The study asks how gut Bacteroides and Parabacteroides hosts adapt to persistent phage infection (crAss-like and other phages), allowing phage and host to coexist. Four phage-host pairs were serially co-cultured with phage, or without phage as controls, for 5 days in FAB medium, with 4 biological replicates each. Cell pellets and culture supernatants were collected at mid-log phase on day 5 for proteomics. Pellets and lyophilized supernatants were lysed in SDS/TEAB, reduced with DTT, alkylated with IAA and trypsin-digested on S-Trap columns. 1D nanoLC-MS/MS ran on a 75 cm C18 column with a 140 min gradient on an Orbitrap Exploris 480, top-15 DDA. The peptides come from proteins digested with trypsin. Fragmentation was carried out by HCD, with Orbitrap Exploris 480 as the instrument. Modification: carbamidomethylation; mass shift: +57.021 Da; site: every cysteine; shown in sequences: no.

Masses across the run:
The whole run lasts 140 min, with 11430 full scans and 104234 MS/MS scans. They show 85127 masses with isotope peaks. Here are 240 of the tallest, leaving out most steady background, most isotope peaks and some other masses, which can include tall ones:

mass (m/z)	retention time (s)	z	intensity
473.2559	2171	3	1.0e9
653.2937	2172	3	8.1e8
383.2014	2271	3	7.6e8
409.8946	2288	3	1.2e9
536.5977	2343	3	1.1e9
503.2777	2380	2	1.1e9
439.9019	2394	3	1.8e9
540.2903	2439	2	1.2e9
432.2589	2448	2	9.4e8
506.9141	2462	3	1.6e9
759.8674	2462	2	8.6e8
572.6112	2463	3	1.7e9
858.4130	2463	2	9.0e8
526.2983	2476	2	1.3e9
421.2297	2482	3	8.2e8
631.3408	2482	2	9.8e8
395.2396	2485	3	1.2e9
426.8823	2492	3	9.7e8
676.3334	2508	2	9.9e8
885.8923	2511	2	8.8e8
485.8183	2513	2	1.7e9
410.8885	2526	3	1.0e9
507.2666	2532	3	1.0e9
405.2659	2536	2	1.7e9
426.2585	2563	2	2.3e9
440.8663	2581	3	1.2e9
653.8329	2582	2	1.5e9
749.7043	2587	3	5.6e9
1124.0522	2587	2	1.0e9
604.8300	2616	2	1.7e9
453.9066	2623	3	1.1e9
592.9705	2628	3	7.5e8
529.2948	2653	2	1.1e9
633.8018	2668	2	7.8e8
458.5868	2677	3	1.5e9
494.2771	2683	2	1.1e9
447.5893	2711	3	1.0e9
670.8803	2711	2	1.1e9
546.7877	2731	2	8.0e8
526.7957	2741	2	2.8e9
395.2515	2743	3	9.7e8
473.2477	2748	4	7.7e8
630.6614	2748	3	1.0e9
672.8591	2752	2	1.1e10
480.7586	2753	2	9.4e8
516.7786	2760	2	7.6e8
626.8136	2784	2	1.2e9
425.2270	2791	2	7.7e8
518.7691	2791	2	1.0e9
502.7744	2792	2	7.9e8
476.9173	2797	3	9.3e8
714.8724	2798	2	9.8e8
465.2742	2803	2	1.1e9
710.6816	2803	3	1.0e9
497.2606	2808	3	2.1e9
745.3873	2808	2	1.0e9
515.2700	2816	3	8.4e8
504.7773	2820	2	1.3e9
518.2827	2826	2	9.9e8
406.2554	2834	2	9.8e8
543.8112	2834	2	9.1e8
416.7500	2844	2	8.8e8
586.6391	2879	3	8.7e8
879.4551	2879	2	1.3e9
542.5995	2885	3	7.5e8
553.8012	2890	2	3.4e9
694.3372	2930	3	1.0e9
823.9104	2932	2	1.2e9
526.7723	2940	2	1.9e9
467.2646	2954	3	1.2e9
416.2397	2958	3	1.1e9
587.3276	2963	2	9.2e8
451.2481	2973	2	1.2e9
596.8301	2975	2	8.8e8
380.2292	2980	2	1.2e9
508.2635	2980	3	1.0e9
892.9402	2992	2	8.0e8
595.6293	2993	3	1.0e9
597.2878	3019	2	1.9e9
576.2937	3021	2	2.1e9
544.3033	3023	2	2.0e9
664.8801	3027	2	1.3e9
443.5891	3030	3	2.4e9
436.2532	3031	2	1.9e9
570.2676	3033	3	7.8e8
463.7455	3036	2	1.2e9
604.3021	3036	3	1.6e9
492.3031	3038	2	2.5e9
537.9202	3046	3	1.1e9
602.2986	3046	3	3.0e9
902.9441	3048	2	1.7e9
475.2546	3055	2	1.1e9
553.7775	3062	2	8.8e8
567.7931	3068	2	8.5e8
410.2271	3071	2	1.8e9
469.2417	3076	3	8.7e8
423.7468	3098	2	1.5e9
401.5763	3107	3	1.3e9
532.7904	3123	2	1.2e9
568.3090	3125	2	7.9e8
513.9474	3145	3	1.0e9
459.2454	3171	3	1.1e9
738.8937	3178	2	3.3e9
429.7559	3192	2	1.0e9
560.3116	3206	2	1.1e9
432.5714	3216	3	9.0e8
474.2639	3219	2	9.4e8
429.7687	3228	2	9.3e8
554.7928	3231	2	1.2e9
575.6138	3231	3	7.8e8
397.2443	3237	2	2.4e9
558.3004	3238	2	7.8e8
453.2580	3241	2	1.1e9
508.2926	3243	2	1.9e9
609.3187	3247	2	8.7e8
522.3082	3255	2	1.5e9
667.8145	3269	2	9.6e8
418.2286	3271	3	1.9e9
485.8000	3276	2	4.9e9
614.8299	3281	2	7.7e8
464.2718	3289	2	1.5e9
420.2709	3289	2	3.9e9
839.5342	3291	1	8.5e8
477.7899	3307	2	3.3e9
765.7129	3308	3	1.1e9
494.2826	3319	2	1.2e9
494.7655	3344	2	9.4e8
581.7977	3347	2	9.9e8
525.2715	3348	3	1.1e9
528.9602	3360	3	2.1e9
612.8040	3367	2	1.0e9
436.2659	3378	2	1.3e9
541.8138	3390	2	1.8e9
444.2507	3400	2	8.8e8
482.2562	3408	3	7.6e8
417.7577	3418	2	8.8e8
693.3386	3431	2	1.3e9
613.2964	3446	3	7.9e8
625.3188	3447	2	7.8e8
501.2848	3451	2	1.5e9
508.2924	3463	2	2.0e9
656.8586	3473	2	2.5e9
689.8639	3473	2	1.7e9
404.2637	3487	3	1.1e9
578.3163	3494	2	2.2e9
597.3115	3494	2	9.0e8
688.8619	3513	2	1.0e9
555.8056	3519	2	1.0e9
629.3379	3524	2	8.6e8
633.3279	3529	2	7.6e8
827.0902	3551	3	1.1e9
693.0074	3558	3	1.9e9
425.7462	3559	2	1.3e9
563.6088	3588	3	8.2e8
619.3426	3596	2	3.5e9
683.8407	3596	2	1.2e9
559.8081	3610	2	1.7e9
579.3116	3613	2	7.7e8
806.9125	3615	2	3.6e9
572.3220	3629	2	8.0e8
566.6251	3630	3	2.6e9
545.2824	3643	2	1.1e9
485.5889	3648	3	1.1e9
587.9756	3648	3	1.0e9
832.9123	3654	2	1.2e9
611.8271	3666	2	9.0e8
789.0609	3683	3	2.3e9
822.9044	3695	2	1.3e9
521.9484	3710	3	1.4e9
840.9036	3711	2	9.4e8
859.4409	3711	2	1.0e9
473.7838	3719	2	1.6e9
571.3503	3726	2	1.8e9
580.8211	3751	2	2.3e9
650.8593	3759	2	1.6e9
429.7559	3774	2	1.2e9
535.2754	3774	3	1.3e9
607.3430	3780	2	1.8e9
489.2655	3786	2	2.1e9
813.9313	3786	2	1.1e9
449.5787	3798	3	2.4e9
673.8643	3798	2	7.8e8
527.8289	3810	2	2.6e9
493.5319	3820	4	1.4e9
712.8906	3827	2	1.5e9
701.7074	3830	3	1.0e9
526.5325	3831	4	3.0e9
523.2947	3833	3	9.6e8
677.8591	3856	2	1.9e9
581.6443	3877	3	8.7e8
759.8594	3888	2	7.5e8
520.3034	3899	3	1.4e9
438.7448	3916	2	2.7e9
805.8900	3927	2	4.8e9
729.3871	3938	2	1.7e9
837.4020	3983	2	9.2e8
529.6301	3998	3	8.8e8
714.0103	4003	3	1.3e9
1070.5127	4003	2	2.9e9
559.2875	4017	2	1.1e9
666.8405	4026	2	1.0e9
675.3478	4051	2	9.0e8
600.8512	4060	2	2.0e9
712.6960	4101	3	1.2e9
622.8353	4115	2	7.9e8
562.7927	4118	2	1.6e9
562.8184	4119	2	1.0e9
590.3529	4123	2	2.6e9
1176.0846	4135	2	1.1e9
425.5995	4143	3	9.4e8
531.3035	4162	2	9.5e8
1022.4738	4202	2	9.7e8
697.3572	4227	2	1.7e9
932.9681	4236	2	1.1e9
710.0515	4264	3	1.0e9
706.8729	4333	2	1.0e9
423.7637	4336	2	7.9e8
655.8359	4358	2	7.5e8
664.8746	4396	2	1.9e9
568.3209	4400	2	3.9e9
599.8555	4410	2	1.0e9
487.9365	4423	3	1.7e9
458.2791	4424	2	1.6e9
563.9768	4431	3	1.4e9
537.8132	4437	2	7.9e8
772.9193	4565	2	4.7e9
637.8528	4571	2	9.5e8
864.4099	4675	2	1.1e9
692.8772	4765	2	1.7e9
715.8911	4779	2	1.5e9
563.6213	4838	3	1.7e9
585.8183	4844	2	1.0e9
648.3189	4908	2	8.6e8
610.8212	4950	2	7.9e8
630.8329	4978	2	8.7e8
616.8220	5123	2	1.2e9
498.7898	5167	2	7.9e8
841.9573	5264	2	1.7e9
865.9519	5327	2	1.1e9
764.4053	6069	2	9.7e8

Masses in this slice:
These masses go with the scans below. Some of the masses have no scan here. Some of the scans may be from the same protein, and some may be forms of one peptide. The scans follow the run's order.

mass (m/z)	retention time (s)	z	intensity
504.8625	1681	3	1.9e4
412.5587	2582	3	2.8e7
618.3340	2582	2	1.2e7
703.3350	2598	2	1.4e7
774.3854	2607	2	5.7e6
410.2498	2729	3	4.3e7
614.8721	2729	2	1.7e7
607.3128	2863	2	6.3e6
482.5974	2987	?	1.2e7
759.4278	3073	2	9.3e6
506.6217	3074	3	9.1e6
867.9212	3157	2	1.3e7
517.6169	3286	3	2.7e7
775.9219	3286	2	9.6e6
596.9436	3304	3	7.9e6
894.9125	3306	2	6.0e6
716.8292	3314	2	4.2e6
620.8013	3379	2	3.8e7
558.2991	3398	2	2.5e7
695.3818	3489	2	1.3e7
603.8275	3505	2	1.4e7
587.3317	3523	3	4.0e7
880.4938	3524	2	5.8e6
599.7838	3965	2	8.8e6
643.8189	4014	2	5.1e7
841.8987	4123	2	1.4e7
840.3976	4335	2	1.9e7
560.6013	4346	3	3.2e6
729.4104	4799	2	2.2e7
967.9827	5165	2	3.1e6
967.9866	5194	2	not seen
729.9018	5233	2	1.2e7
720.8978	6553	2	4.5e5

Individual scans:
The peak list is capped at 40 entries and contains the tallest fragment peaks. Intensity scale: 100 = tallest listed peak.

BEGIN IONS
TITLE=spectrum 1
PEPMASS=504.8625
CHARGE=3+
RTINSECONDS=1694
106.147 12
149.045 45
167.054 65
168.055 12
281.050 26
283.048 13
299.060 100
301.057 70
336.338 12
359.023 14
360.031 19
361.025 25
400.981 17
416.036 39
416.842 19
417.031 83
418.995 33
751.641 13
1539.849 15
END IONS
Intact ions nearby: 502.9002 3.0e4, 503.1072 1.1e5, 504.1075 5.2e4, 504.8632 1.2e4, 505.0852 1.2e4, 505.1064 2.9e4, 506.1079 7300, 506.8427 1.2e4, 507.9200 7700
Assignment: unassigned

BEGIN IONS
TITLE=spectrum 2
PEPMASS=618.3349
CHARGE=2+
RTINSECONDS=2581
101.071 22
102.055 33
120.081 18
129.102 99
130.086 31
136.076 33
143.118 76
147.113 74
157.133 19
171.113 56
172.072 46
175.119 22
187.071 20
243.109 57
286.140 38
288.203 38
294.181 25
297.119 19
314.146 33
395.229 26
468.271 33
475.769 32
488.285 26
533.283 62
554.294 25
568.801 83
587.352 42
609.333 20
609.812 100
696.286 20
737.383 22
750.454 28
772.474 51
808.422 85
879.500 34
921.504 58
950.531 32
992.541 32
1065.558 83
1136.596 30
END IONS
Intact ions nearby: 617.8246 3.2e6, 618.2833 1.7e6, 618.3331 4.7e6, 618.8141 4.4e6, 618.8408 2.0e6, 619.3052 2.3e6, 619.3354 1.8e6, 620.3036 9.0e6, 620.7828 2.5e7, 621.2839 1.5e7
Assignment: VADAENKITFK
Estimated probability: 99%
Also possible: -
Source protein: Uncharacterized protein (DWX27_23685, A0A412NRI9, Bacteroides intestinalis)
Fragment ions: {"imm E": 102.055, "imm F": 120.081, "y1-H2O": 129.102, "y1-NH3": 130.086, "a2": 143.118, "y1": 147.113, "b2": 171.113, "int. AD": 187.071, "b3": 286.140, "y2": 294.181, "y3": 395.229, "y8++": 475.769, "y9++": 533.283, "y10++": 568.801, "parent-H2O++": 609.333, "y6": 750.454, "y7": 879.500, "y8": 950.531, "y9": 1065.558, "y10": 1136.596}

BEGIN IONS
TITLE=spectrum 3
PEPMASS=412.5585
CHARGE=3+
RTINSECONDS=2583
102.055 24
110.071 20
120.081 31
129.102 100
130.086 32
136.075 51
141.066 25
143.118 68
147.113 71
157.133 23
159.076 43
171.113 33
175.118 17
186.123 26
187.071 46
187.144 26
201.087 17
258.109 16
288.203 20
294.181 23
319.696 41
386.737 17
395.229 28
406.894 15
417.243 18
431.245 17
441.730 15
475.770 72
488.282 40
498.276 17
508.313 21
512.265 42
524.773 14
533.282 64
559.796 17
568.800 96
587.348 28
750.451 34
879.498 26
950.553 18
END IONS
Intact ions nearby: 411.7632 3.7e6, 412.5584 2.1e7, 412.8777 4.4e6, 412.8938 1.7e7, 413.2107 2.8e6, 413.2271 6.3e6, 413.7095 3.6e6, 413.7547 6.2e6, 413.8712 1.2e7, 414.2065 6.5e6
The same neutral mass as scan 2, at another charge and at about the same time. Shared peaks include that scan's y1, y2, y3, y6, y7, y8++, y9++ and y10++.
Assignment: VADAENKITFK
Estimated probability: 99%
Also possible: -
Source protein: Uncharacterized protein (DWX27_23685, A0A412NRI9, Bacteroides intestinalis)
Fragment ions: {"imm E": 102.055, "imm F": 120.081, "y1-H2O": 129.102, "y1-NH3": 130.086, "a2": 143.118, "y1": 147.113, "int. AD-CO": 159.076, "b2": 171.113, "int. AD": 187.071, "int. AE": 201.087, "int. ADA": 258.109, "y2": 294.181, "y3": 395.229, "y7-H2O++": 431.245, "y8++": 475.770, "y4": 508.313, "y9-NH3++": 524.773, "y9++": 533.282, "y10-H2O++": 559.796, "y10++": 568.800, "y6": 750.451, "y7": 879.498}

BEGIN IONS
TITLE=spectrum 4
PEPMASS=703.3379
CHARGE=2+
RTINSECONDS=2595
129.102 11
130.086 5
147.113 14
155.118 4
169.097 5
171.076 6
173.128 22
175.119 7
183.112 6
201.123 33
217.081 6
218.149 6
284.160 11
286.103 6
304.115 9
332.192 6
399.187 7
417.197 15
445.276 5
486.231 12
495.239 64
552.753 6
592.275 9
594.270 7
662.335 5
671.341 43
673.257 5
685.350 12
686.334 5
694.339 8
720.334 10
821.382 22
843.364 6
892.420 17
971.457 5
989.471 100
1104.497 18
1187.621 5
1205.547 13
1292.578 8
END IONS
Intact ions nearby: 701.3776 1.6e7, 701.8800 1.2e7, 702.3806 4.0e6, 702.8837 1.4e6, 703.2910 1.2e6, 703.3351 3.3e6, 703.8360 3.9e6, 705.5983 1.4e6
Assignment: LSTDPATQCDAVK
Estimated probability: 99%
Also possible: -
Source protein: Uncharacterized protein (DWX27_23685, A0A412NRI9, Bacteroides intestinalis)
Fragment ions: {"y1-H2O": 129.102, "y1-NH3": 130.086, "y1": 147.113, "int. PA": 169.097, "a2": 173.128, "b2-H2O": 183.112, "b2": 201.123, "int. TD": 217.081, "b3-H2O": 284.160, "int. STD-H2O": 286.103, "int. STD": 304.115, "b4-H2O": 399.187, "b4": 417.197, "y9-H2O++": 486.231, "y9++": 495.239, "y10++": 552.753, "y5": 592.275, "y11-H2O++": 594.270, "int. PATQCD": 673.257, "b7": 686.334, "y6": 720.334, "y7": 821.382, "y8": 892.420, "y9-H2O": 971.457, "y9": 989.471, "y10": 1104.497, "y11": 1205.547, "y12": 1292.578}

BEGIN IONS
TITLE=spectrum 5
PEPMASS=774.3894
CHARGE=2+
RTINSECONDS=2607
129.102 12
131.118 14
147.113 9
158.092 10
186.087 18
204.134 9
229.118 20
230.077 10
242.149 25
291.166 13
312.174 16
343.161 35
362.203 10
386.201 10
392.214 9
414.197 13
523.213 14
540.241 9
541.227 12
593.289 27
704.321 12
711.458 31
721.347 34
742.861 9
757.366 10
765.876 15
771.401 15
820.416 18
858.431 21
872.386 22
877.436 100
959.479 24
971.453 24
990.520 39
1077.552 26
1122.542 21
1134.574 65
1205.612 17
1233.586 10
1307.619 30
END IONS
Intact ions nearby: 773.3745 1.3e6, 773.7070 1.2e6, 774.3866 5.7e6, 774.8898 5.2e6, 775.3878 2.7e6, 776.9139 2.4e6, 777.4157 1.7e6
Assignment: IDNAGSLGVQSNTSGK
Estimated probability: 99%
Also possible: -
Source protein: Uncharacterized protein (DWX27_23685, A0A412NRI9, Bacteroides intestinalis)
Fragment ions: {"y1-H2O": 129.102, "y1": 147.113, "int. NA-CO": 158.092, "int. NA": 186.087, "y2": 204.134, "b2": 229.118, "int. DN": 230.077, "y3": 291.166, "b3": 343.161, "a4": 386.201, "y4": 392.214, "b4": 414.197, "b6-H2O": 540.241, "b6-NH3": 541.227, "y6": 593.289, "y7-NH3": 704.321, "y7": 721.347, "parent-NH3++": 765.876, "y8": 820.416, "y9": 877.436, "y10": 990.520, "y11": 1077.552, "y12": 1134.574, "y13": 1205.612}

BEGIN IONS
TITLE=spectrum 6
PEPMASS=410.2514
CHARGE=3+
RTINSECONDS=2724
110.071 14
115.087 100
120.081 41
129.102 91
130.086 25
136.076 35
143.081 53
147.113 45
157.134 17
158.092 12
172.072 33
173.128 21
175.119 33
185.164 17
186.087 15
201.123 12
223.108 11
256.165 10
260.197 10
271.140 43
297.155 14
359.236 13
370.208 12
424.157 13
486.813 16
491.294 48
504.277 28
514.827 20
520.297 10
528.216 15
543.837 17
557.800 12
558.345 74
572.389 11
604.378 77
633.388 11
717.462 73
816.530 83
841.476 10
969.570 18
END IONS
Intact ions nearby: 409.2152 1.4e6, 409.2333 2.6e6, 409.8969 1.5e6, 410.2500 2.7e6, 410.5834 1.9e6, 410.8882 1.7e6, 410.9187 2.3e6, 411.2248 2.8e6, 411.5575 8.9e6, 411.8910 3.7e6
Assignment: AANGVVILTSKR
Estimated probability: 99%
Also possible: -
Source protein: TonB-dependent Receptor Plug Domain protein (BILFYP9_00454, A0A6N2R4F3, Bacteroides intestinalis)
Fragment ions: {"a2": 115.087, "b2": 143.081, "y1-NH3": 158.092, "int. NG": 172.072, "y1": 175.119, "int. AN": 186.087, "int. GVV": 256.165, "int. NGV": 271.140, "y6++": 359.236, "int. NGVV": 370.208, "y9++": 486.813, "y4": 491.294, "y10++": 543.837, "y5": 604.378, "y6": 717.462, "y7": 816.530}

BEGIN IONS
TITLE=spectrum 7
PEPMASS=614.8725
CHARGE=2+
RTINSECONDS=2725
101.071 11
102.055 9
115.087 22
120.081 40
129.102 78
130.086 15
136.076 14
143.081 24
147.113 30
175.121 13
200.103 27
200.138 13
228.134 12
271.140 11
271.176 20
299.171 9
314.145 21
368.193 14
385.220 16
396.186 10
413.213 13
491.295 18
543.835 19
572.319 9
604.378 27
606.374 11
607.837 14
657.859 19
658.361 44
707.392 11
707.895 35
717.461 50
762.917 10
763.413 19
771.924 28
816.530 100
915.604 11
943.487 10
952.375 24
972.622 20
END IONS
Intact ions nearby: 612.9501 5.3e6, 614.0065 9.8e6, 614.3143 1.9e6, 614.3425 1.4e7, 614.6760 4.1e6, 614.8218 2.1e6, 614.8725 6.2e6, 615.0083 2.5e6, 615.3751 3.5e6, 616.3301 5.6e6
Same neutral mass as scan 6, at another charge and at about the same time. The peaks in common include that scan's b2, y1, y4, y5, y6, y7 and y10++.
Assignment: AANGVVILTSKR
Estimated probability: 99%
Also possible: -
Source protein: TonB-dependent Receptor Plug Domain protein (BILFYP9_00454, A0A6N2R4F3, Bacteroides intestinalis)
Fragment ions: {"a2": 115.087, "b2": 143.081, "y1": 175.121, "int. NGV": 271.140, "b4": 314.145, "a5": 385.220, "b5-NH3": 396.186, "b5": 413.213, "y4": 491.295, "y10++": 543.835, "y5": 604.378, "y6": 717.461, "y7": 816.530, "y8": 915.604, "y9": 972.622}

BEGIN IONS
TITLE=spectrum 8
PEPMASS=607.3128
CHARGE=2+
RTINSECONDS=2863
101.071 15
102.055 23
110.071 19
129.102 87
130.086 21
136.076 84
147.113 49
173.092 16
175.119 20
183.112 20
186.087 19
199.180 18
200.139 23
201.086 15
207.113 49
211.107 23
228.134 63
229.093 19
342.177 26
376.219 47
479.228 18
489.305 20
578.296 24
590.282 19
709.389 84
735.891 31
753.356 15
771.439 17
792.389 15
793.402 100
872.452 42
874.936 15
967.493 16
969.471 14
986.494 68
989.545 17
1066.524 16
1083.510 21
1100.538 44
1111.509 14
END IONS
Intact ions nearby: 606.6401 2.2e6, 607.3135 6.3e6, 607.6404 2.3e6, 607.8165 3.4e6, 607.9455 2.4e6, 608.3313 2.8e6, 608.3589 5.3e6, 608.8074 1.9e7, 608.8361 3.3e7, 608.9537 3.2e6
Assignment: INNYGYITQK
Estimated probability: 99%
Also possible: -
Source protein: Uncharacterized protein (DWX27_23685, A0A412NRI9, Bacteroides intestinalis)
Fragment ions: {"imm Q": 101.071, "y1-H2O": 129.102, "y1-NH3": 130.086, "imm Y": 136.076, "y1": 147.113, "a2": 200.139, "b2-NH3": 211.107, "b2": 228.134, "int. NN": 229.093, "b3": 342.177, "y3": 376.219, "y4": 489.305, "y6": 709.389, "y7": 872.452, "y8-NH3": 969.471, "y8": 986.494, "y9-NH3": 1083.510, "y9": 1100.538}

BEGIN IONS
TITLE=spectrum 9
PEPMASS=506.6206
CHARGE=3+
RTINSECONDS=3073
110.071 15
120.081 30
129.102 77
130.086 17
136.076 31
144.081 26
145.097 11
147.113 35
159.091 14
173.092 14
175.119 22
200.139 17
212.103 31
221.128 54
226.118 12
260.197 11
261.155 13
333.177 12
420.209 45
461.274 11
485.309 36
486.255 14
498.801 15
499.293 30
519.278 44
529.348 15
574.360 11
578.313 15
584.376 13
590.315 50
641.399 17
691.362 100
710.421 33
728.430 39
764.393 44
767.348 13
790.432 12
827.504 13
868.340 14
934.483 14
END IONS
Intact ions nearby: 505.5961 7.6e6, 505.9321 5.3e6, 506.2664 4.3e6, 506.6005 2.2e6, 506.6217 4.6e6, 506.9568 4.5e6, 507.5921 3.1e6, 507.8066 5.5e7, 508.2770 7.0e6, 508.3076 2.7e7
Assignment: KLGSVVGSVTAVSGEK
Estimated probability: 99%
Also possible: -
Source protein: TonB-dependent Receptor Plug Domain protein (BILFYP9_00454, A0A6N2R4F3, Bacteroides intestinalis)
Fragment ions: {"y1-H2O": 129.102, "y1-NH3": 130.086, "int. TA-CO": 145.097, "y1": 147.113, "int. TA": 173.092, "y3": 333.177, "y4": 420.209, "b5": 485.309, "y5": 519.278, "b6": 584.376, "y6": 590.315, "b7": 641.399, "y7": 691.362, "b8-H2O": 710.421, "b8": 728.430, "y8": 790.432, "b9": 827.504, "y10": 934.483}

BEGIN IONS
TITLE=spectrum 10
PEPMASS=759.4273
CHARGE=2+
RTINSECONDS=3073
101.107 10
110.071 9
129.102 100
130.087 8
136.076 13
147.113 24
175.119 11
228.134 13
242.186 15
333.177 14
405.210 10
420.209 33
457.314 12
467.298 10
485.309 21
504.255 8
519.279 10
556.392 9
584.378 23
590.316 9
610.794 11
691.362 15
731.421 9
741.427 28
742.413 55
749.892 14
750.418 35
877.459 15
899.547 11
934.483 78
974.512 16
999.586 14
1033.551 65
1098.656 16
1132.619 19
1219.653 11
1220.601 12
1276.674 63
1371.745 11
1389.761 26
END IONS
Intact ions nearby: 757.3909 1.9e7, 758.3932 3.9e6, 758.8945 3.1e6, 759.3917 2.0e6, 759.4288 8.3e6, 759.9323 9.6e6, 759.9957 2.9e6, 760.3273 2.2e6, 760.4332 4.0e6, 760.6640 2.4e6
Same neutral mass as scan 9, at another charge and at about the same time. Recurring here: scan 9's b6, y1, y3, y4, y5, y6, y7 and y10.
Assignment: KLGSVVGSVTAVSGEK
Estimated probability: 99%
Also possible: -
Source protein: TonB-dependent Receptor Plug Domain protein (BILFYP9_00454, A0A6N2R4F3, Bacteroides intestinalis)
Fragment ions: {"a1": 101.107, "y1-H2O": 129.102, "y1-NH3": 130.087, "y1": 147.113, "b2": 242.186, "y3": 333.177, "y4": 420.209, "a5": 457.314, "b5-H2O": 467.298, "b5": 485.309, "y5": 519.279, "b6": 584.378, "y6": 590.316, "y7": 691.362, "parent-H2O++": 750.418, "y9": 877.459, "y10": 934.483, "b11": 999.586, "y11": 1033.551, "b12": 1098.656, "y12": 1132.619, "y13": 1219.653, "y14": 1276.674, "b15": 1371.745, "y15": 1389.761}

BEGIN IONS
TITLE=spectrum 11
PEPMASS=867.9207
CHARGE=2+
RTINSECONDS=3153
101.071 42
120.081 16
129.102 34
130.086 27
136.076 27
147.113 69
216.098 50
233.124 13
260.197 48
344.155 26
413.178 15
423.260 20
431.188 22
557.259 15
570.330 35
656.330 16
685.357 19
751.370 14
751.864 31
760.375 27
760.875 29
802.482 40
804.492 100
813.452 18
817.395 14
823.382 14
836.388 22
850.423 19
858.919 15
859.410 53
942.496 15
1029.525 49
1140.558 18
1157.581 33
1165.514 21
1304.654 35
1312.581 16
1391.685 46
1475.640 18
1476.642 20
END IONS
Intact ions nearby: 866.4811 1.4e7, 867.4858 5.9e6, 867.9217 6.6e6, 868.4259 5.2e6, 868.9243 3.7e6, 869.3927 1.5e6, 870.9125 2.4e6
Assignment: TNQSFQSEKDFYIK
Estimated probability: 99%
Also possible: -
Source protein: TonB-dependent Receptor Plug Domain protein (BILFYP9_00454, A0A6N2R4F3, Bacteroides intestinalis)
Fragment ions: {"imm Q": 101.071, "imm F": 120.081, "y1-H2O": 129.102, "y1-NH3": 130.086, "imm Y": 136.076, "y1": 147.113, "b2": 216.098, "y2": 260.197, "b3": 344.155, "b4-H2O": 413.178, "y3": 423.260, "b4": 431.188, "y4": 570.330, "y5": 685.357, "y12-H2O++": 751.370, "y12-NH3++": 751.864, "y12++": 760.375, "y12++ isotope": 760.875, "y6": 813.452, "y13++": 817.395, "parent-H2O++": 858.919, "parent-NH3++": 859.410, "y7": 942.496, "y8": 1029.525, "y9-NH3": 1140.558, "y9": 1157.581, "b10": 1165.514, "y10": 1304.654, "b11": 1312.581, "y11": 1391.685, "b12": 1475.640, "b12 isotope": 1476.642}

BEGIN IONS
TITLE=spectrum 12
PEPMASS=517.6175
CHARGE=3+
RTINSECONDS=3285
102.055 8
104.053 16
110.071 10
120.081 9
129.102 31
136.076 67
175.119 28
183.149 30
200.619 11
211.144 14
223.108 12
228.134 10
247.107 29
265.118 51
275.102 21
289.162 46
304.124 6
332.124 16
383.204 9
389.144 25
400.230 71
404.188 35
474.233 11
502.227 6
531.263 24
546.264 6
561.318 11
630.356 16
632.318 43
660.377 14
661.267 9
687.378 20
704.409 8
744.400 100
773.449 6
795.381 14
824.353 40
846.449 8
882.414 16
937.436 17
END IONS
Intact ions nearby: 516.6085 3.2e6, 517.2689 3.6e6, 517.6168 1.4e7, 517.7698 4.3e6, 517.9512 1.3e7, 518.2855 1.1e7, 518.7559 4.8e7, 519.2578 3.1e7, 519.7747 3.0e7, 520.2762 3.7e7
Assignment: LKNLTVSYTMPQR
Estimated probability: 99%
Also possible: -
Source protein: TonB-dependent Receptor Plug Domain protein (BILFYP9_00454, A0A6N2R4F3, Bacteroides intestinalis)
Fragment ions: {"imm M": 104.053, "imm Y": 136.076, "y1": 175.119, "y3++": 200.619, "y3-NH3": 383.204, "y3": 400.230, "y5": 632.318, "y6": 795.381, "y7": 882.414}

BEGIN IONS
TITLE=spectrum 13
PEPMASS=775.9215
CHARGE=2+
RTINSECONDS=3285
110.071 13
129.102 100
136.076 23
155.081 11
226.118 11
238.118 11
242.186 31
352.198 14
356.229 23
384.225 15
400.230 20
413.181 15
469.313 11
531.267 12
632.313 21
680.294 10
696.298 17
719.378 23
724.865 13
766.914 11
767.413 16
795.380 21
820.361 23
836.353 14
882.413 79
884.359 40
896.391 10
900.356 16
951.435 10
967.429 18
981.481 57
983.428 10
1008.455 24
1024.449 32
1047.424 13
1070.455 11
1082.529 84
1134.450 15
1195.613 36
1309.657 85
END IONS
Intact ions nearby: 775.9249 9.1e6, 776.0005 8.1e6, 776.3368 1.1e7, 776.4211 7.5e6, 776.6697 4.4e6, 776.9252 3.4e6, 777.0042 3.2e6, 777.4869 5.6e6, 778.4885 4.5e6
The same neutral mass as scan 12, at another charge and at about the same time. Recurring here: scan 12's y3, y5, y6 and y7.
Assignment: LKNLTVSYTMPQR
Estimated probability: 99%
Also possible: -
Source protein: TonB-dependent Receptor Plug Domain protein (BILFYP9_00454, A0A6N2R4F3, Bacteroides intestinalis)
Fragment ions: {"imm Y": 136.076, "int. PQ": 226.118, "b2": 242.186, "b3": 356.229, "y3": 400.230, "b4": 469.313, "y4": 531.267, "y5": 632.313, "y12++": 719.378, "parent-H2O++": 766.914, "parent-NH3++": 767.413, "y6": 795.380, "y7": 882.413, "y8": 981.481, "y9": 1082.529, "y10": 1195.613, "y11": 1309.657}
Likely interfering peptide: TLHPDNM[+15.9949]AAGPASYGMTDTM[+15.9949]GR, 3+, precursor 776.00. Ions: b3 352.198, y6 696.298, y8 884.359, b8 896.391, b9 967.429, b10 1024.449, y9 1047.424, y10 1134.450

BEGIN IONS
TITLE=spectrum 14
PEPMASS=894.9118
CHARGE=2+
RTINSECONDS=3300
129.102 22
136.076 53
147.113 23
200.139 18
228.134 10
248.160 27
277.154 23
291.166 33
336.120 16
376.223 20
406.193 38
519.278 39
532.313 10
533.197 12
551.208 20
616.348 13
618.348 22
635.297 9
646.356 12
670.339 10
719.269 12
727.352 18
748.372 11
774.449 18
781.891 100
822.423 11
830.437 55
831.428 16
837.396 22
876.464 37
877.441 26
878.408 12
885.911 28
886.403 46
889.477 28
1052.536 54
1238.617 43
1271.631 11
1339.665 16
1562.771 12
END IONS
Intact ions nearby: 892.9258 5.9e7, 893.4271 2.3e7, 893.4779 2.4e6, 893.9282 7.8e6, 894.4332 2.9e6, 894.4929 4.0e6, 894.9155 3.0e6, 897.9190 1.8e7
Assignment: DGYNTWYDKNGNLTK
Estimated probability: 99%
Also possible: -
Source protein: TonB-dependent Receptor Plug Domain protein (BILFYP9_00454, A0A6N2R4F3, Bacteroides intestinalis)
Fragment ions: {"y1-H2O": 129.102, "imm Y": 136.076, "y1": 147.113, "int. NL-CO": 200.139, "int. NL": 228.134, "y2": 248.160, "b3": 336.120, "y5": 532.313, "b5-H2O": 533.197, "b5": 551.208, "y6": 646.356, "y11++": 670.339, "b6-H2O": 719.269, "y12++": 727.352, "y7": 774.449, "y14++": 837.396, "parent-H2O++": 885.911, "parent-NH3++": 886.403, "y8": 889.477, "y9": 1052.536, "y10": 1238.617, "y11": 1339.665}

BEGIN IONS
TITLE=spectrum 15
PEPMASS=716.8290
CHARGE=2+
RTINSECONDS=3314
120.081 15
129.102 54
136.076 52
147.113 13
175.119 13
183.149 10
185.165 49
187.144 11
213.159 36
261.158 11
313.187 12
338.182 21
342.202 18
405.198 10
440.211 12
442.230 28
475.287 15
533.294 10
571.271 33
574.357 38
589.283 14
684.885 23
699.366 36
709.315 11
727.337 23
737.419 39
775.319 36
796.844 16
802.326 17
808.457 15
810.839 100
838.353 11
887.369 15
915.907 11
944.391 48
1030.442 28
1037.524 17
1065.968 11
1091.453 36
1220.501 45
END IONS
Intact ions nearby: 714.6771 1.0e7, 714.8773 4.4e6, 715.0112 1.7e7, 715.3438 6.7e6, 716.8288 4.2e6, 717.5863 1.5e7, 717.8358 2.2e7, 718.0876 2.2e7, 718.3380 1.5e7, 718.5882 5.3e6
Assignment: IVEFGCGTGSYSR
Estimated probability: 99%
Also possible: -
Source protein: Malonyl-[acyl-carrier protein] O-methyltransferase (bioC, A0A139LQU7, Bacteroides intestinalis)
Fragment ions: {"imm F": 120.081, "imm Y": 136.076, "y1": 175.119, "a2": 185.165, "b2": 213.159, "b3": 342.202, "y7": 727.337, "y8": 887.369, "y9": 944.391, "y10": 1091.453, "y11": 1220.501}
Likely interfering peptide: KADGSSYEANCATHGAPLGGDAYVNTIK, 4+, precursor 717.59. Ions: y1 147.113, y4 475.287, y5 574.357, b7 709.315, y6 737.419, y7 808.457, b8 838.353, y10 1037.524

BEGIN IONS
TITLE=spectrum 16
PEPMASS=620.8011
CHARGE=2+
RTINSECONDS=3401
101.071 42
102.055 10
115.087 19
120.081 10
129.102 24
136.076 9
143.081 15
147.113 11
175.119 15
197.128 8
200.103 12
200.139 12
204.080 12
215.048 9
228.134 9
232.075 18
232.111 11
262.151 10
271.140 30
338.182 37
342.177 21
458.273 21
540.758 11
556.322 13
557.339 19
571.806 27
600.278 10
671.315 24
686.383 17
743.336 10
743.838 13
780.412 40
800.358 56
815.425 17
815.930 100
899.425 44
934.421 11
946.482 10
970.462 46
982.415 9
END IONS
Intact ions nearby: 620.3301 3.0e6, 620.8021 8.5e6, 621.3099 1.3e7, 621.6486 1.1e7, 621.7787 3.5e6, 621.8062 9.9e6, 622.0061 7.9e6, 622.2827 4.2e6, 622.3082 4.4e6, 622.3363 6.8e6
Assignment: AAQAVEAFDYR
Estimated probability: 99%
Also possible: -
Source protein: TonB-dependent Receptor Plug Domain protein (BILFYP9_00454, A0A6N2R4F3, Bacteroides intestinalis)
Fragment ions: {"imm Q": 101.071, "imm E": 102.055, "a2": 115.087, "imm F": 120.081, "imm Y": 136.076, "b2": 143.081, "y1": 175.119, "int. AQ": 200.103, "b3": 271.140, "y2": 338.182, "b4": 342.177, "y9-H2O++": 540.758, "y4": 600.278, "y5": 671.315, "y6": 800.358, "y7": 899.425, "y8": 970.462}
Likely interfering peptide: ACAGARPYSIEEVSVPR, 3+, precursor 621.31. Ions: b2 232.075, y4 458.273, y5 557.339, y6 686.383, y7 815.425, b9 934.421

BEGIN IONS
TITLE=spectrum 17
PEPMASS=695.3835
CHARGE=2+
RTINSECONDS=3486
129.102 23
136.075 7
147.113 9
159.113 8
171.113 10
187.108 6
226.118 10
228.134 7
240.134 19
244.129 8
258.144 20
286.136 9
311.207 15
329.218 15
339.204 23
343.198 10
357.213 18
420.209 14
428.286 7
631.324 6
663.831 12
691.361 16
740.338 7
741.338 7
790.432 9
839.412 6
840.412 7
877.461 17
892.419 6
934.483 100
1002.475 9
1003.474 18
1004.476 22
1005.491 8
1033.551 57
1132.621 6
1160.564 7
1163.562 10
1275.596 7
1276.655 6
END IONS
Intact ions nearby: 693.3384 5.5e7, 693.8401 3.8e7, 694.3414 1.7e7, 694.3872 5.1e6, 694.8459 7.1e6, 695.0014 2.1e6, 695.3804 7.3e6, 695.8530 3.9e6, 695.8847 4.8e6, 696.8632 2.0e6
Against scan 9, the neutral mass is about 128.09 Da lighter. Recurring here: scan 9's y1, y4, y7, y8 and y10. Shifted by that mass: scan 9's b5 to 357.213 (b4 here).
Assignment: LGSVVGSVTAVSGEK
Estimated probability: 99%
Also possible: -
Source protein: TonB-dependent Receptor Plug Domain protein (BILFYP9_00454, A0A6N2R4F3, Bacteroides intestinalis)
Fragment ions: {"y1-H2O": 129.102, "y1": 147.113, "int. SV-CO": 159.113, "b2": 171.113, "int. SV": 187.108, "int. GSV-H2O": 226.118, "b3-H2O": 240.134, "int. GSV": 244.129, "b3": 258.144, "a4": 329.218, "b4-H2O": 339.204, "int. GSVV": 343.198, "b4": 357.213, "y4": 420.209, "y7": 691.361, "y8": 790.432, "y9": 877.461, "y10": 934.483, "y11": 1033.551, "y12": 1132.621}

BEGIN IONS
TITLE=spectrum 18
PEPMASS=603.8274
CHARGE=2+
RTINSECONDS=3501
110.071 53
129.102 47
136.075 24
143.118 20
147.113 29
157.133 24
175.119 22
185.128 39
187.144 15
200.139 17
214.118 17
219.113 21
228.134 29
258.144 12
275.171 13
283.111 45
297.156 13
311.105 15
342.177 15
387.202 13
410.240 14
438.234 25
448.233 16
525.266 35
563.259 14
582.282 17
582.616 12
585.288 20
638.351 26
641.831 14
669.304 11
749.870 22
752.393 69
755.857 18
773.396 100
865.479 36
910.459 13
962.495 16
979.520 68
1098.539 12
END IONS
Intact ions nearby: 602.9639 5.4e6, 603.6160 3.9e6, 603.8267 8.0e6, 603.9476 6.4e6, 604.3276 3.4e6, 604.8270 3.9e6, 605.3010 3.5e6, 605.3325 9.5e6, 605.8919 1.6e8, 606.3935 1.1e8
Assignment: AGVNLNLSYQK
Estimated probability: 99%
Also possible: -
Source protein: TonB-dependent Receptor Plug Domain protein (BILFYP9_00454, A0A6N2R4F3, Bacteroides intestinalis)
Fragment ions: {"y1-H2O": 129.102, "imm Y": 136.075, "y1": 147.113, "a3": 200.139, "b3": 228.134, "y2-NH3": 258.144, "y2": 275.171, "b4": 342.177, "y3": 438.234, "y4": 525.266, "y5": 638.351, "y6": 752.393, "y7": 865.479, "y8-NH3": 962.495, "y8": 979.520}
Likely interfering peptide: M[+15.9949]YSELATSHPIDLCR, 3+, precursor 603.61. Ions: y1 175.119, b2 311.105, y3 448.233, y4 563.259, y6 773.396, y7 910.459, y9 1098.539

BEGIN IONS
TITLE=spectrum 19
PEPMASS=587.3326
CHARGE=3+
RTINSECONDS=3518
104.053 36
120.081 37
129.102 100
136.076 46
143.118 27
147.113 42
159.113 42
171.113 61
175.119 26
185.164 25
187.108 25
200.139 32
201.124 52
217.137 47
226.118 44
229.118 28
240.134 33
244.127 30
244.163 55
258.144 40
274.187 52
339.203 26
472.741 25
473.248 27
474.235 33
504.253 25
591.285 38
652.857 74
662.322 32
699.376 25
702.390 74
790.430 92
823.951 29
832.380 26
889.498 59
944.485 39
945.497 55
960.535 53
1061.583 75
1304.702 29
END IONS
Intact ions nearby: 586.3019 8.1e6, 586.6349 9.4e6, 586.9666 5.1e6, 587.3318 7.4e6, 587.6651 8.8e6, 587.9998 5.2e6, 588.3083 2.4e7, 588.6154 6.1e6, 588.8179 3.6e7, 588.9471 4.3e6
Against scan 17, this peptide measures about 370.22 Da heavier. Shared peaks include scan 17's b2, b3 and y1. Moved by the same mass: scan 17's y4 to 790.430 (y7 here), y7 to 1061.583 (y10 here), y10 to 1304.702 (y13 here).
Assignment: LGSVVGSVTAVSGEKLEK
Estimated probability: 99%
Also possible: -
Source protein: TonB-dependent Receptor Plug Domain protein (BILFYP9_00454, A0A6N2R4F3, Bacteroides intestinalis)
Fragment ions: {"y1-H2O": 129.102, "a2": 143.118, "y1": 147.113, "int. SV-CO": 159.113, "b2": 171.113, "int. SV": 187.108, "int. VT": 201.124, "int. GSV-H2O": 226.118, "b3-H2O": 240.134, "int. GSV": 244.127, "b3": 258.144, "b4-H2O": 339.203, "y13++": 652.857, "y14++": 702.390, "y7": 790.430, "y17++": 823.951, "y8": 889.498, "y9": 960.535, "y10": 1061.583, "y13": 1304.702}

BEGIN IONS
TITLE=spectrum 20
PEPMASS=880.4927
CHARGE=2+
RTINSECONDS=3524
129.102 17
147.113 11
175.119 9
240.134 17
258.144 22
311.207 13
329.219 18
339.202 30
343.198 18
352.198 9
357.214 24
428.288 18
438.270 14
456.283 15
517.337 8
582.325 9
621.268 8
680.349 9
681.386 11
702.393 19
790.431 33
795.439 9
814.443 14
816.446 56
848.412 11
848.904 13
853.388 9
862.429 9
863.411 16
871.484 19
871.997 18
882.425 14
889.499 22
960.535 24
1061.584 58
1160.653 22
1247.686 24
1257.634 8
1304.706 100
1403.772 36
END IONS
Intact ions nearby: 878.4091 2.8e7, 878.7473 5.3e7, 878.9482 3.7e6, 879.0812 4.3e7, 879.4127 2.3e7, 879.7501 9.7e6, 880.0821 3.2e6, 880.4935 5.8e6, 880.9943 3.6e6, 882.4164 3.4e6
Same neutral mass as scan 19, at another charge and at about the same time. Recurring here: scan 19's b3, y1, y7, y8, y9, y10, y13 and y14++.
Assignment: LGSVVGSVTAVSGEKLEK
Estimated probability: 99%
Also possible: -
Source protein: TonB-dependent Receptor Plug Domain protein (BILFYP9_00454, A0A6N2R4F3, Bacteroides intestinalis)
Fragment ions: {"y1-H2O": 129.102, "y1": 147.113, "b3-H2O": 240.134, "b3": 258.144, "a4": 329.219, "b4-H2O": 339.202, "int. GSVV": 343.198, "b4": 357.214, "a5": 428.288, "b5-H2O": 438.270, "b5": 456.283, "y4": 517.337, "b7-H2O": 582.325, "b8-H2O": 681.386, "y14++": 702.393, "y7": 790.431, "y16++": 795.439, "b10": 871.484, "y8": 889.499, "y9": 960.535, "y10": 1061.584, "y11": 1160.653, "y12": 1247.686, "y13": 1304.706, "y14": 1403.772}

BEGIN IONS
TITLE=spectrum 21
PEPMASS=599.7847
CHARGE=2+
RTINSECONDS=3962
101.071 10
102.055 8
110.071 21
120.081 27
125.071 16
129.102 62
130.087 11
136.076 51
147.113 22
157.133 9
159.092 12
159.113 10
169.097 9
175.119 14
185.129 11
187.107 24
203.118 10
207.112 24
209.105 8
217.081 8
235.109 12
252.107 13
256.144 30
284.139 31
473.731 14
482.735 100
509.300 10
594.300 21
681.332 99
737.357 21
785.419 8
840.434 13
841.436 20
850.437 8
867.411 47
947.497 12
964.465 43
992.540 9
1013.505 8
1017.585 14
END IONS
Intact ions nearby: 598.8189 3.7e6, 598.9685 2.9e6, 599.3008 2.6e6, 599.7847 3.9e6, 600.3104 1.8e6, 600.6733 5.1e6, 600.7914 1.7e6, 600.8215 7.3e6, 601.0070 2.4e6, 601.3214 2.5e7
Assignment: YAPWSGGFGTR
Estimated probability: 99%
Also possible: -
Source protein: TonB-dependent Receptor Plug Domain protein (BILFYP9_00454, A0A6N2R4F3, Bacteroides intestinalis)
Fragment ions: {"imm F": 120.081, "imm Y": 136.076, "imm W": 159.092, "int. AP": 169.097, "y1": 175.119, "a2": 207.112, "b2": 235.109, "int. PW-CO": 256.144, "int. PW": 284.139, "y9-H2O++": 473.731, "y9++": 482.735, "y6": 594.300, "y7": 681.332, "y8": 867.411, "y9": 964.465}

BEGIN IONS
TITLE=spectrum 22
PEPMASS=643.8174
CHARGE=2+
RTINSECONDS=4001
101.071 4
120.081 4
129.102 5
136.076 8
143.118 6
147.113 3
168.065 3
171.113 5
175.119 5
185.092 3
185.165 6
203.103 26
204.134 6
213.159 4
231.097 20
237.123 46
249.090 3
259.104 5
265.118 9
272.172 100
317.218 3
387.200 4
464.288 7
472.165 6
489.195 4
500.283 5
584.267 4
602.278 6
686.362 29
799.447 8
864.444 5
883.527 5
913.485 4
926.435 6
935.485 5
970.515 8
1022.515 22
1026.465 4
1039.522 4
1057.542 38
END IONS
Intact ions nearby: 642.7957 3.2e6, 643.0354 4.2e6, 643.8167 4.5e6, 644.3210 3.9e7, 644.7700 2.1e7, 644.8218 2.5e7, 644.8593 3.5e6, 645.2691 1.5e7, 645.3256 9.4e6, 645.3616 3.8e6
Assignment: TYSADDAVFLGK
Estimated probability: 99%
Also possible: -
Source protein: TonB-dependent Receptor Plug Domain protein (BILFYP9_00454, A0A6N2R4F3, Bacteroides intestinalis)
Fragment ions: {"imm F": 120.081, "y1-H2O": 129.102, "imm Y": 136.076, "y1": 147.113, "y2": 204.134, "a2": 237.123, "b2": 265.118, "y3": 317.218, "y4": 464.288, "y8": 864.444, "y9": 935.485, "y10": 1022.515}
Likely interfering peptide: TESGNIWLDPR, 2+, precursor 644.32. Ions: y1 175.119, b2 231.097, y2 272.172, y3 387.200, b5 489.195, y4 500.283, b6 602.278, y5 686.362, y6 799.447, y7 913.485, y8 970.515, y9 1057.542

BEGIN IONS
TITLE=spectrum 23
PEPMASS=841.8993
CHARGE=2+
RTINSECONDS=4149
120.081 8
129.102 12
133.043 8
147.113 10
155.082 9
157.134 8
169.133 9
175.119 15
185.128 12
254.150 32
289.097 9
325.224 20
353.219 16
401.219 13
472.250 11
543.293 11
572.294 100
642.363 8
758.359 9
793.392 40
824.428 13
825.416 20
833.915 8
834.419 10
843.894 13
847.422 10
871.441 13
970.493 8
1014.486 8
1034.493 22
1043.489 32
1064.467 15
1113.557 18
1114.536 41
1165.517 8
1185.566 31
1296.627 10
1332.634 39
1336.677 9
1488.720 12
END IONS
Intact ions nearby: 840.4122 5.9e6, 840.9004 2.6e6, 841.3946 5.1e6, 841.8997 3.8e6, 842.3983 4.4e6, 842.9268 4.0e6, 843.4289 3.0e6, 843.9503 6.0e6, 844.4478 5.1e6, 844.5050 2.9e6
Assignment: no peptide assigned

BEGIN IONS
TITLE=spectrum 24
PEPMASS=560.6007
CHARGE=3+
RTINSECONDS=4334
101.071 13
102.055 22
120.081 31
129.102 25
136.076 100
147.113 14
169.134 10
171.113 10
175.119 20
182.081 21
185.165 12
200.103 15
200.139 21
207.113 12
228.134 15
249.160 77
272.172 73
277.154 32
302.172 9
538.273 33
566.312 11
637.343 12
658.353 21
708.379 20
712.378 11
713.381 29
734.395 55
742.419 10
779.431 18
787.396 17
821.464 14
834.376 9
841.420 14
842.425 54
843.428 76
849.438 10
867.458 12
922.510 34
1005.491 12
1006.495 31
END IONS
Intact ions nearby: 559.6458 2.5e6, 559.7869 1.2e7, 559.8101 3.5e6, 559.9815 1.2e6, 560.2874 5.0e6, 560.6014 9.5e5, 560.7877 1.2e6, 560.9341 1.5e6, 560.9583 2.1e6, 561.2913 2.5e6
Assignment: NQSFTSEVEGLTDPR
Estimated probability: 90%
Also possible: -
Source protein: TonB-dependent Receptor Plug Domain protein (BILFYP9_00454, A0A6N2R4F3, Bacteroides intestinalis)
Fragment ions: {"imm Q": 101.071, "imm E": 102.055, "imm F": 120.081, "y1": 175.119, "y2": 272.172, "y6": 658.353, "y7": 787.396}

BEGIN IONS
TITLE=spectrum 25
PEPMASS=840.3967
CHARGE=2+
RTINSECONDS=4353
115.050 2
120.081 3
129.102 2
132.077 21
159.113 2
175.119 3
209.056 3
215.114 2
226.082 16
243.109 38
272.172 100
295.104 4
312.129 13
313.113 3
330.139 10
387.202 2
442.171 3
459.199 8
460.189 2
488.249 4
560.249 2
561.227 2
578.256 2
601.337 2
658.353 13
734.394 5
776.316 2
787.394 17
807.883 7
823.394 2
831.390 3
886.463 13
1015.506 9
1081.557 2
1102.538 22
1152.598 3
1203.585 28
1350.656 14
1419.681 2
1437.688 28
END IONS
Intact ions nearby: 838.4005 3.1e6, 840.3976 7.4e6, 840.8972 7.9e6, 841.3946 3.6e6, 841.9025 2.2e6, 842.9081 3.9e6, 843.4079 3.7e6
The same neutral mass as scan 24, at another charge and at about the same time. Shared peaks include scan 24's y1, y2, y6 and y7.
Assignment: NQSFTSEVEGLTDPR
Estimated probability: 99%
Also possible: -
Source protein: TonB-dependent Receptor Plug Domain protein (BILFYP9_00454, A0A6N2R4F3, Bacteroides intestinalis)
Fragment ions: {"imm F": 120.081, "y1": 175.119, "a2": 215.114, "b2-NH3": 226.082, "b2": 243.109, "y2": 272.172, "b3-H2O": 312.129, "b3-NH3": 313.113, "b3": 330.139, "y3": 387.202, "b4-H2O": 459.199, "y4": 488.249, "b5-H2O": 560.249, "b5-NH3": 561.227, "b5": 578.256, "y5": 601.337, "y6": 658.353, "b7-H2O": 776.316, "y7": 787.394, "parent-H2O++": 831.390, "y8": 886.463, "y9": 1015.506, "y10": 1102.538, "y11": 1203.585, "y12": 1350.656, "y13-H2O": 1419.681, "y13": 1437.688}

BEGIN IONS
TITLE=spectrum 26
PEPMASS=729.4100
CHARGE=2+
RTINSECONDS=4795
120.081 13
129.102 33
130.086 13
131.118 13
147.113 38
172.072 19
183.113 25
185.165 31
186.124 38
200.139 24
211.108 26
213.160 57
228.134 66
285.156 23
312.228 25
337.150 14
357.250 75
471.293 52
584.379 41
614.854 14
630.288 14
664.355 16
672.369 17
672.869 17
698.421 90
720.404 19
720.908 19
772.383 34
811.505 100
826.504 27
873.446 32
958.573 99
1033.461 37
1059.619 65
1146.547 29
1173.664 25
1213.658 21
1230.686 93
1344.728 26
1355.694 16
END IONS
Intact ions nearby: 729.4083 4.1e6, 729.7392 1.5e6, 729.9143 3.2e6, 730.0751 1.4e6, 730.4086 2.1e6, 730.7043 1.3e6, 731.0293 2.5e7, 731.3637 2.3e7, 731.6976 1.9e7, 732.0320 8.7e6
Assignment: INGNTFININPIK
Estimated probability: 99%
Also possible: -
Source protein: TonB-dependent Receptor Plug Domain protein (BILFYP9_00454, A0A6N2R4F3, Bacteroides intestinalis)
Fragment ions: {"imm F": 120.081, "y1-H2O": 129.102, "y1-NH3": 130.086, "y1": 147.113, "int. NG": 172.072, "a2": 200.139, "b2-NH3": 211.108, "b2": 228.134, "b3": 285.156, "y3": 357.250, "y4": 471.293, "y5": 584.379, "b6-NH3": 630.288, "y12-NH3++": 664.355, "y12++": 672.869, "y6": 698.421, "parent-H2O++": 720.404, "parent-H2O++ isotope": 720.908, "y7": 811.505, "y8": 958.573, "y9": 1059.619, "y10": 1173.664, "y11-NH3": 1213.658, "y11": 1230.686, "y12": 1344.728}
Likely interfering peptide: VLVLCTPDAEAAAK, 2+, precursor 729.39. Ions: b2 213.160, b3 312.228, y8 772.383, y10 1033.461, y11 1146.547

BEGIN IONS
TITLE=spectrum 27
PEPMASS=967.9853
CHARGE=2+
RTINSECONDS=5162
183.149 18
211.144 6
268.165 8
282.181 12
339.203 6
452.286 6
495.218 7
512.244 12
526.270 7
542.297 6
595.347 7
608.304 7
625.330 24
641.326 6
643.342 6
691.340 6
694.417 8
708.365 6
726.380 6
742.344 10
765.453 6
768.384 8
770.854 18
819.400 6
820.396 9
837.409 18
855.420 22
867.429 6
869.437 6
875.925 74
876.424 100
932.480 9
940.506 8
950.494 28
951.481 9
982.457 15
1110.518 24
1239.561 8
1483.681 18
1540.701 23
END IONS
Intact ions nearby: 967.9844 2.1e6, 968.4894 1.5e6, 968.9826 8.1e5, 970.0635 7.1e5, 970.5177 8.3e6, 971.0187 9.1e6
Assignment: ALPIGPFEGAGSATESFQR
Estimated probability: 90%
Also possible: -
Source protein: TonB-dependent Receptor Plug Domain protein (BILFYP9_00454, A0A6N2R4F3, Bacteroides intestinalis)
Fragment ions: {"int. PIG": 268.165, "b3": 282.181, "b5": 452.286, "int. PIGPFE": 641.326, "y14++": 742.344, "y15++": 770.854, "y7-H2O": 820.396, "y17++": 875.925, "y17++ isotope": 876.424, "y9": 982.457, "y11": 1110.518, "y12": 1239.561, "y14": 1483.681, "y15": 1540.701}

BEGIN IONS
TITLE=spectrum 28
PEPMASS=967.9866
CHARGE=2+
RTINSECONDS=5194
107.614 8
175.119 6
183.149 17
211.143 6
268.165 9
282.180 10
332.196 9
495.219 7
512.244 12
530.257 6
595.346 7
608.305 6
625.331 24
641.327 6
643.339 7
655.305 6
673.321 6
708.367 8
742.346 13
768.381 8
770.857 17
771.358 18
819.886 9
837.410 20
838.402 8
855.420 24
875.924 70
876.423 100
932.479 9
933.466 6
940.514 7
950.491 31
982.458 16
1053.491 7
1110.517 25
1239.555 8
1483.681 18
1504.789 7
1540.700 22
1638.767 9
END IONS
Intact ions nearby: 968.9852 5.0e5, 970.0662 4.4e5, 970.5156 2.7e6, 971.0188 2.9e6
The same precursor as scan 27. Recurring here: that scan's y9, y11, y12, y14, y14++, y15, y15++ and y17++.
Assignment: ALPIGPFEGAGSATESFQR
Estimated probability: 99%
Also possible: -
Source protein: TonB-dependent Receptor Plug Domain protein (BILFYP9_00454, A0A6N2R4F3, Bacteroides intestinalis)
Fragment ions: {"y1": 175.119, "int. PIG": 268.165, "b3": 282.180, "int. PIGPFE": 641.327, "y14++": 742.346, "y15++": 770.857, "y15++ isotope": 771.358, "y7": 838.402, "y17++": 875.924, "y17++ isotope": 876.423, "y18++": 932.479, "y9": 982.458, "y10": 1053.491, "y11": 1110.517, "y12": 1239.555, "y14": 1483.681, "y15": 1540.700}

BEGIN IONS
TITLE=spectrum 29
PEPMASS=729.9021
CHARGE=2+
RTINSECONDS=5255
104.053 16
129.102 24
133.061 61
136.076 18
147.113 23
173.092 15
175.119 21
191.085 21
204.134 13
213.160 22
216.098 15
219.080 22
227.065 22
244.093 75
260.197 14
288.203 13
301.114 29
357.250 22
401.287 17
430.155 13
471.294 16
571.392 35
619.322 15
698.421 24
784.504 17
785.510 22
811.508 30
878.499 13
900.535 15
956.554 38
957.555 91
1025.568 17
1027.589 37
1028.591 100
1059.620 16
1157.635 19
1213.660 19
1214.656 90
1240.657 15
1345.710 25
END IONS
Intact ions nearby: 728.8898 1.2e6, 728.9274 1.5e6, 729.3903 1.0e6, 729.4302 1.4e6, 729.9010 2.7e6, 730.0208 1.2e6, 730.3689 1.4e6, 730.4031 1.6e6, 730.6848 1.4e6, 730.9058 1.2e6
Relative to scan 26, the neutral mass is about 0.98 Da heavier. Recurring here: that scan's y1, y3, y4, y6, y7 and y9. Moved by the same mass: scan 26's y12 to 1345.710.
Assignment: IN[+0.9840]GNTFININPIK
Estimated probability: 95%
Also possible: -
Source protein: TonB-dependent Receptor Plug Domain protein (BILFYP9_00454, A0A6N2R4F3, Bacteroides intestinalis)
Fragment ions: {"y1-H2O": 129.102, "y1": 147.113, "y2": 260.197, "y3": 357.250, "y4": 471.294, "y6": 698.421, "y7": 811.508, "y9": 1059.620, "y11-NH3": 1213.660, "y12": 1345.710}

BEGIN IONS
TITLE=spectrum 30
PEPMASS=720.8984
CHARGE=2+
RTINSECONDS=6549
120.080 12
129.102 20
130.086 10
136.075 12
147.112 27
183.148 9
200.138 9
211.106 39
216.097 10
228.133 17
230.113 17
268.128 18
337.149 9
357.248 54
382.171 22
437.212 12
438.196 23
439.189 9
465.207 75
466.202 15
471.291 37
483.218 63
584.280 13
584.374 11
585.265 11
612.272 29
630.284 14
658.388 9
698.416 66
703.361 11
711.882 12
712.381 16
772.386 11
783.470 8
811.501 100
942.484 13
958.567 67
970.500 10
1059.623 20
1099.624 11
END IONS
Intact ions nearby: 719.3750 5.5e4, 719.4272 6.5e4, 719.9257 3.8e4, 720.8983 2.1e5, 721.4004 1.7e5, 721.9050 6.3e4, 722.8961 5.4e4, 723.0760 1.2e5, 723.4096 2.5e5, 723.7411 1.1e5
Assignment: IN[-17.0265]GNTFININPIK
Estimated probability: 50%
Also possible: INGN[-17.0265]TFININPIK (20%)
These differ only in where the modification sits.
Source protein: TonB-dependent Receptor Plug Domain protein (BILFYP9_00454, A0A6N2R4F3, Bacteroides intestinalis), if the peptide is right
Fragment ions (best match): {"imm F": 120.080, "y1-H2O": 129.102, "y1-NH3": 130.086, "y1": 147.112, "int. IN-CO": 200.138, "b2": 211.106, "int. NT": 216.097, "int. IN": 228.133, "b3": 268.128, "y3": 357.248, "b4": 382.171, "b5-H2O": 465.207, "y4": 471.291, "b5": 483.218, "y5": 584.374, "b6-H2O": 612.272, "b6": 630.284, "y6": 698.416, "parent-H2O++": 711.882, "parent-NH3++": 712.381, "y7": 811.501, "y8": 958.567, "b9": 970.500, "y9": 1059.623}

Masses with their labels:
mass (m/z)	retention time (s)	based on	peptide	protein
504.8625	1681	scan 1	not assigned	-
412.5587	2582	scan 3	VADAENKITFK	Uncharacterized protein (A0A412NRI9)
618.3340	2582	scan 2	VADAENKITFK	Uncharacterized protein (A0A412NRI9)
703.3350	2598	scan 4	LSTDPATQCDAVK	Uncharacterized protein (A0A412NRI9)
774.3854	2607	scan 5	IDNAGSLGVQSNTSGK	Uncharacterized protein (A0A412NRI9)
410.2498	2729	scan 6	AANGVVILTSKR	TonB-dependent Receptor Plug Domain protein (A0A6N2R4F3)
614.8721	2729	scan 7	AANGVVILTSKR	TonB-dependent Receptor Plug Domain protein (A0A6N2R4F3)
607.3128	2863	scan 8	INNYGYITQK	Uncharacterized protein (A0A412NRI9)
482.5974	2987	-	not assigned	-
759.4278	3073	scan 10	KLGSVVGSVTAVSGEK	TonB-dependent Receptor Plug Domain protein (A0A6N2R4F3)
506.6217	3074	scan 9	KLGSVVGSVTAVSGEK	TonB-dependent Receptor Plug Domain protein (A0A6N2R4F3)
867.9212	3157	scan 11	TNQSFQSEKDFYIK	TonB-dependent Receptor Plug Domain protein (A0A6N2R4F3)
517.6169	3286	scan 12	LKNLTVSYTMPQR	TonB-dependent Receptor Plug Domain protein (A0A6N2R4F3)
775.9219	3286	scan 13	LKNLTVSYTMPQR	TonB-dependent Receptor Plug Domain protein (A0A6N2R4F3)
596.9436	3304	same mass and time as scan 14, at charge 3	DGYNTWYDKNGNLTK	TonB-dependent Receptor Plug Domain protein (A0A6N2R4F3)
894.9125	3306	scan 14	DGYNTWYDKNGNLTK	TonB-dependent Receptor Plug Domain protein (A0A6N2R4F3)
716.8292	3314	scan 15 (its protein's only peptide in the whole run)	IVEFGCGTGSYSR	bioC (rests on one peptide)
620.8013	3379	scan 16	AAQAVEAFDYR	TonB-dependent Receptor Plug Domain protein (A0A6N2R4F3)
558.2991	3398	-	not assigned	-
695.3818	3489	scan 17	LGSVVGSVTAVSGEK	TonB-dependent Receptor Plug Domain protein (A0A6N2R4F3)
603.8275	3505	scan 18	AGVNLNLSYQK	TonB-dependent Receptor Plug Domain protein (A0A6N2R4F3)
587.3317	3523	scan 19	LGSVVGSVTAVSGEKLEK	TonB-dependent Receptor Plug Domain protein (A0A6N2R4F3)
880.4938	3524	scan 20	LGSVVGSVTAVSGEKLEK	TonB-dependent Receptor Plug Domain protein (A0A6N2R4F3)
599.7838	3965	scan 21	YAPWSGGFGTR	TonB-dependent Receptor Plug Domain protein (A0A6N2R4F3)
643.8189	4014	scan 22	TYSADDAVFLGK	TonB-dependent Receptor Plug Domain protein (A0A6N2R4F3)
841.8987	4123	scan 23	not assigned	-
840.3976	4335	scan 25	NQSFTSEVEGLTDPR	TonB-dependent Receptor Plug Domain protein (A0A6N2R4F3)
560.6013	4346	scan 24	NQSFTSEVEGLTDPR	TonB-dependent Receptor Plug Domain protein (A0A6N2R4F3)
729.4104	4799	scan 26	INGNTFININPIK	TonB-dependent Receptor Plug Domain protein (A0A6N2R4F3)
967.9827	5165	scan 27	ALPIGPFEGAGSATESFQR	TonB-dependent Receptor Plug Domain protein (A0A6N2R4F3)
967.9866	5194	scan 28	ALPIGPFEGAGSATESFQR	TonB-dependent Receptor Plug Domain protein (A0A6N2R4F3)
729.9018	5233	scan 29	IN[+0.9840]GNTFININPIK	TonB-dependent Receptor Plug Domain protein (A0A6N2R4F3)
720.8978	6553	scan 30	IN[-17.0265]GNTFININPIK (only a guess)	TonB-dependent Receptor Plug Domain protein (A0A6N2R4F3), if the peptide is right

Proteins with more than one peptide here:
- Scans 2, 3, 4, 5 and 8: 4 peptides of Uncharacterized protein (DWX27_23685, A0A412NRI9, Bacteroides intestinalis). These scans cover residues 416-439 and 558-583 of its 751 residues.
- Scans 6, 7, 9, 10, 11, 12, 13, 14, 16, 17, 18, 19, 20, 21, 22, 24, 25, 26, 27, 28 and 29: 14 peptides of TonB-dependent Receptor Plug Domain protein (BILFYP9_00454, A0A6N2R4F3, Bacteroides intestinalis). These scans cover residues 110-128, 215-226, 272-285, 356-366, 440-452, 458-468, 473-491, 526-540, 801-827, 830-840 and 918-930 of its 986 residues. Scan 30 may belong here too.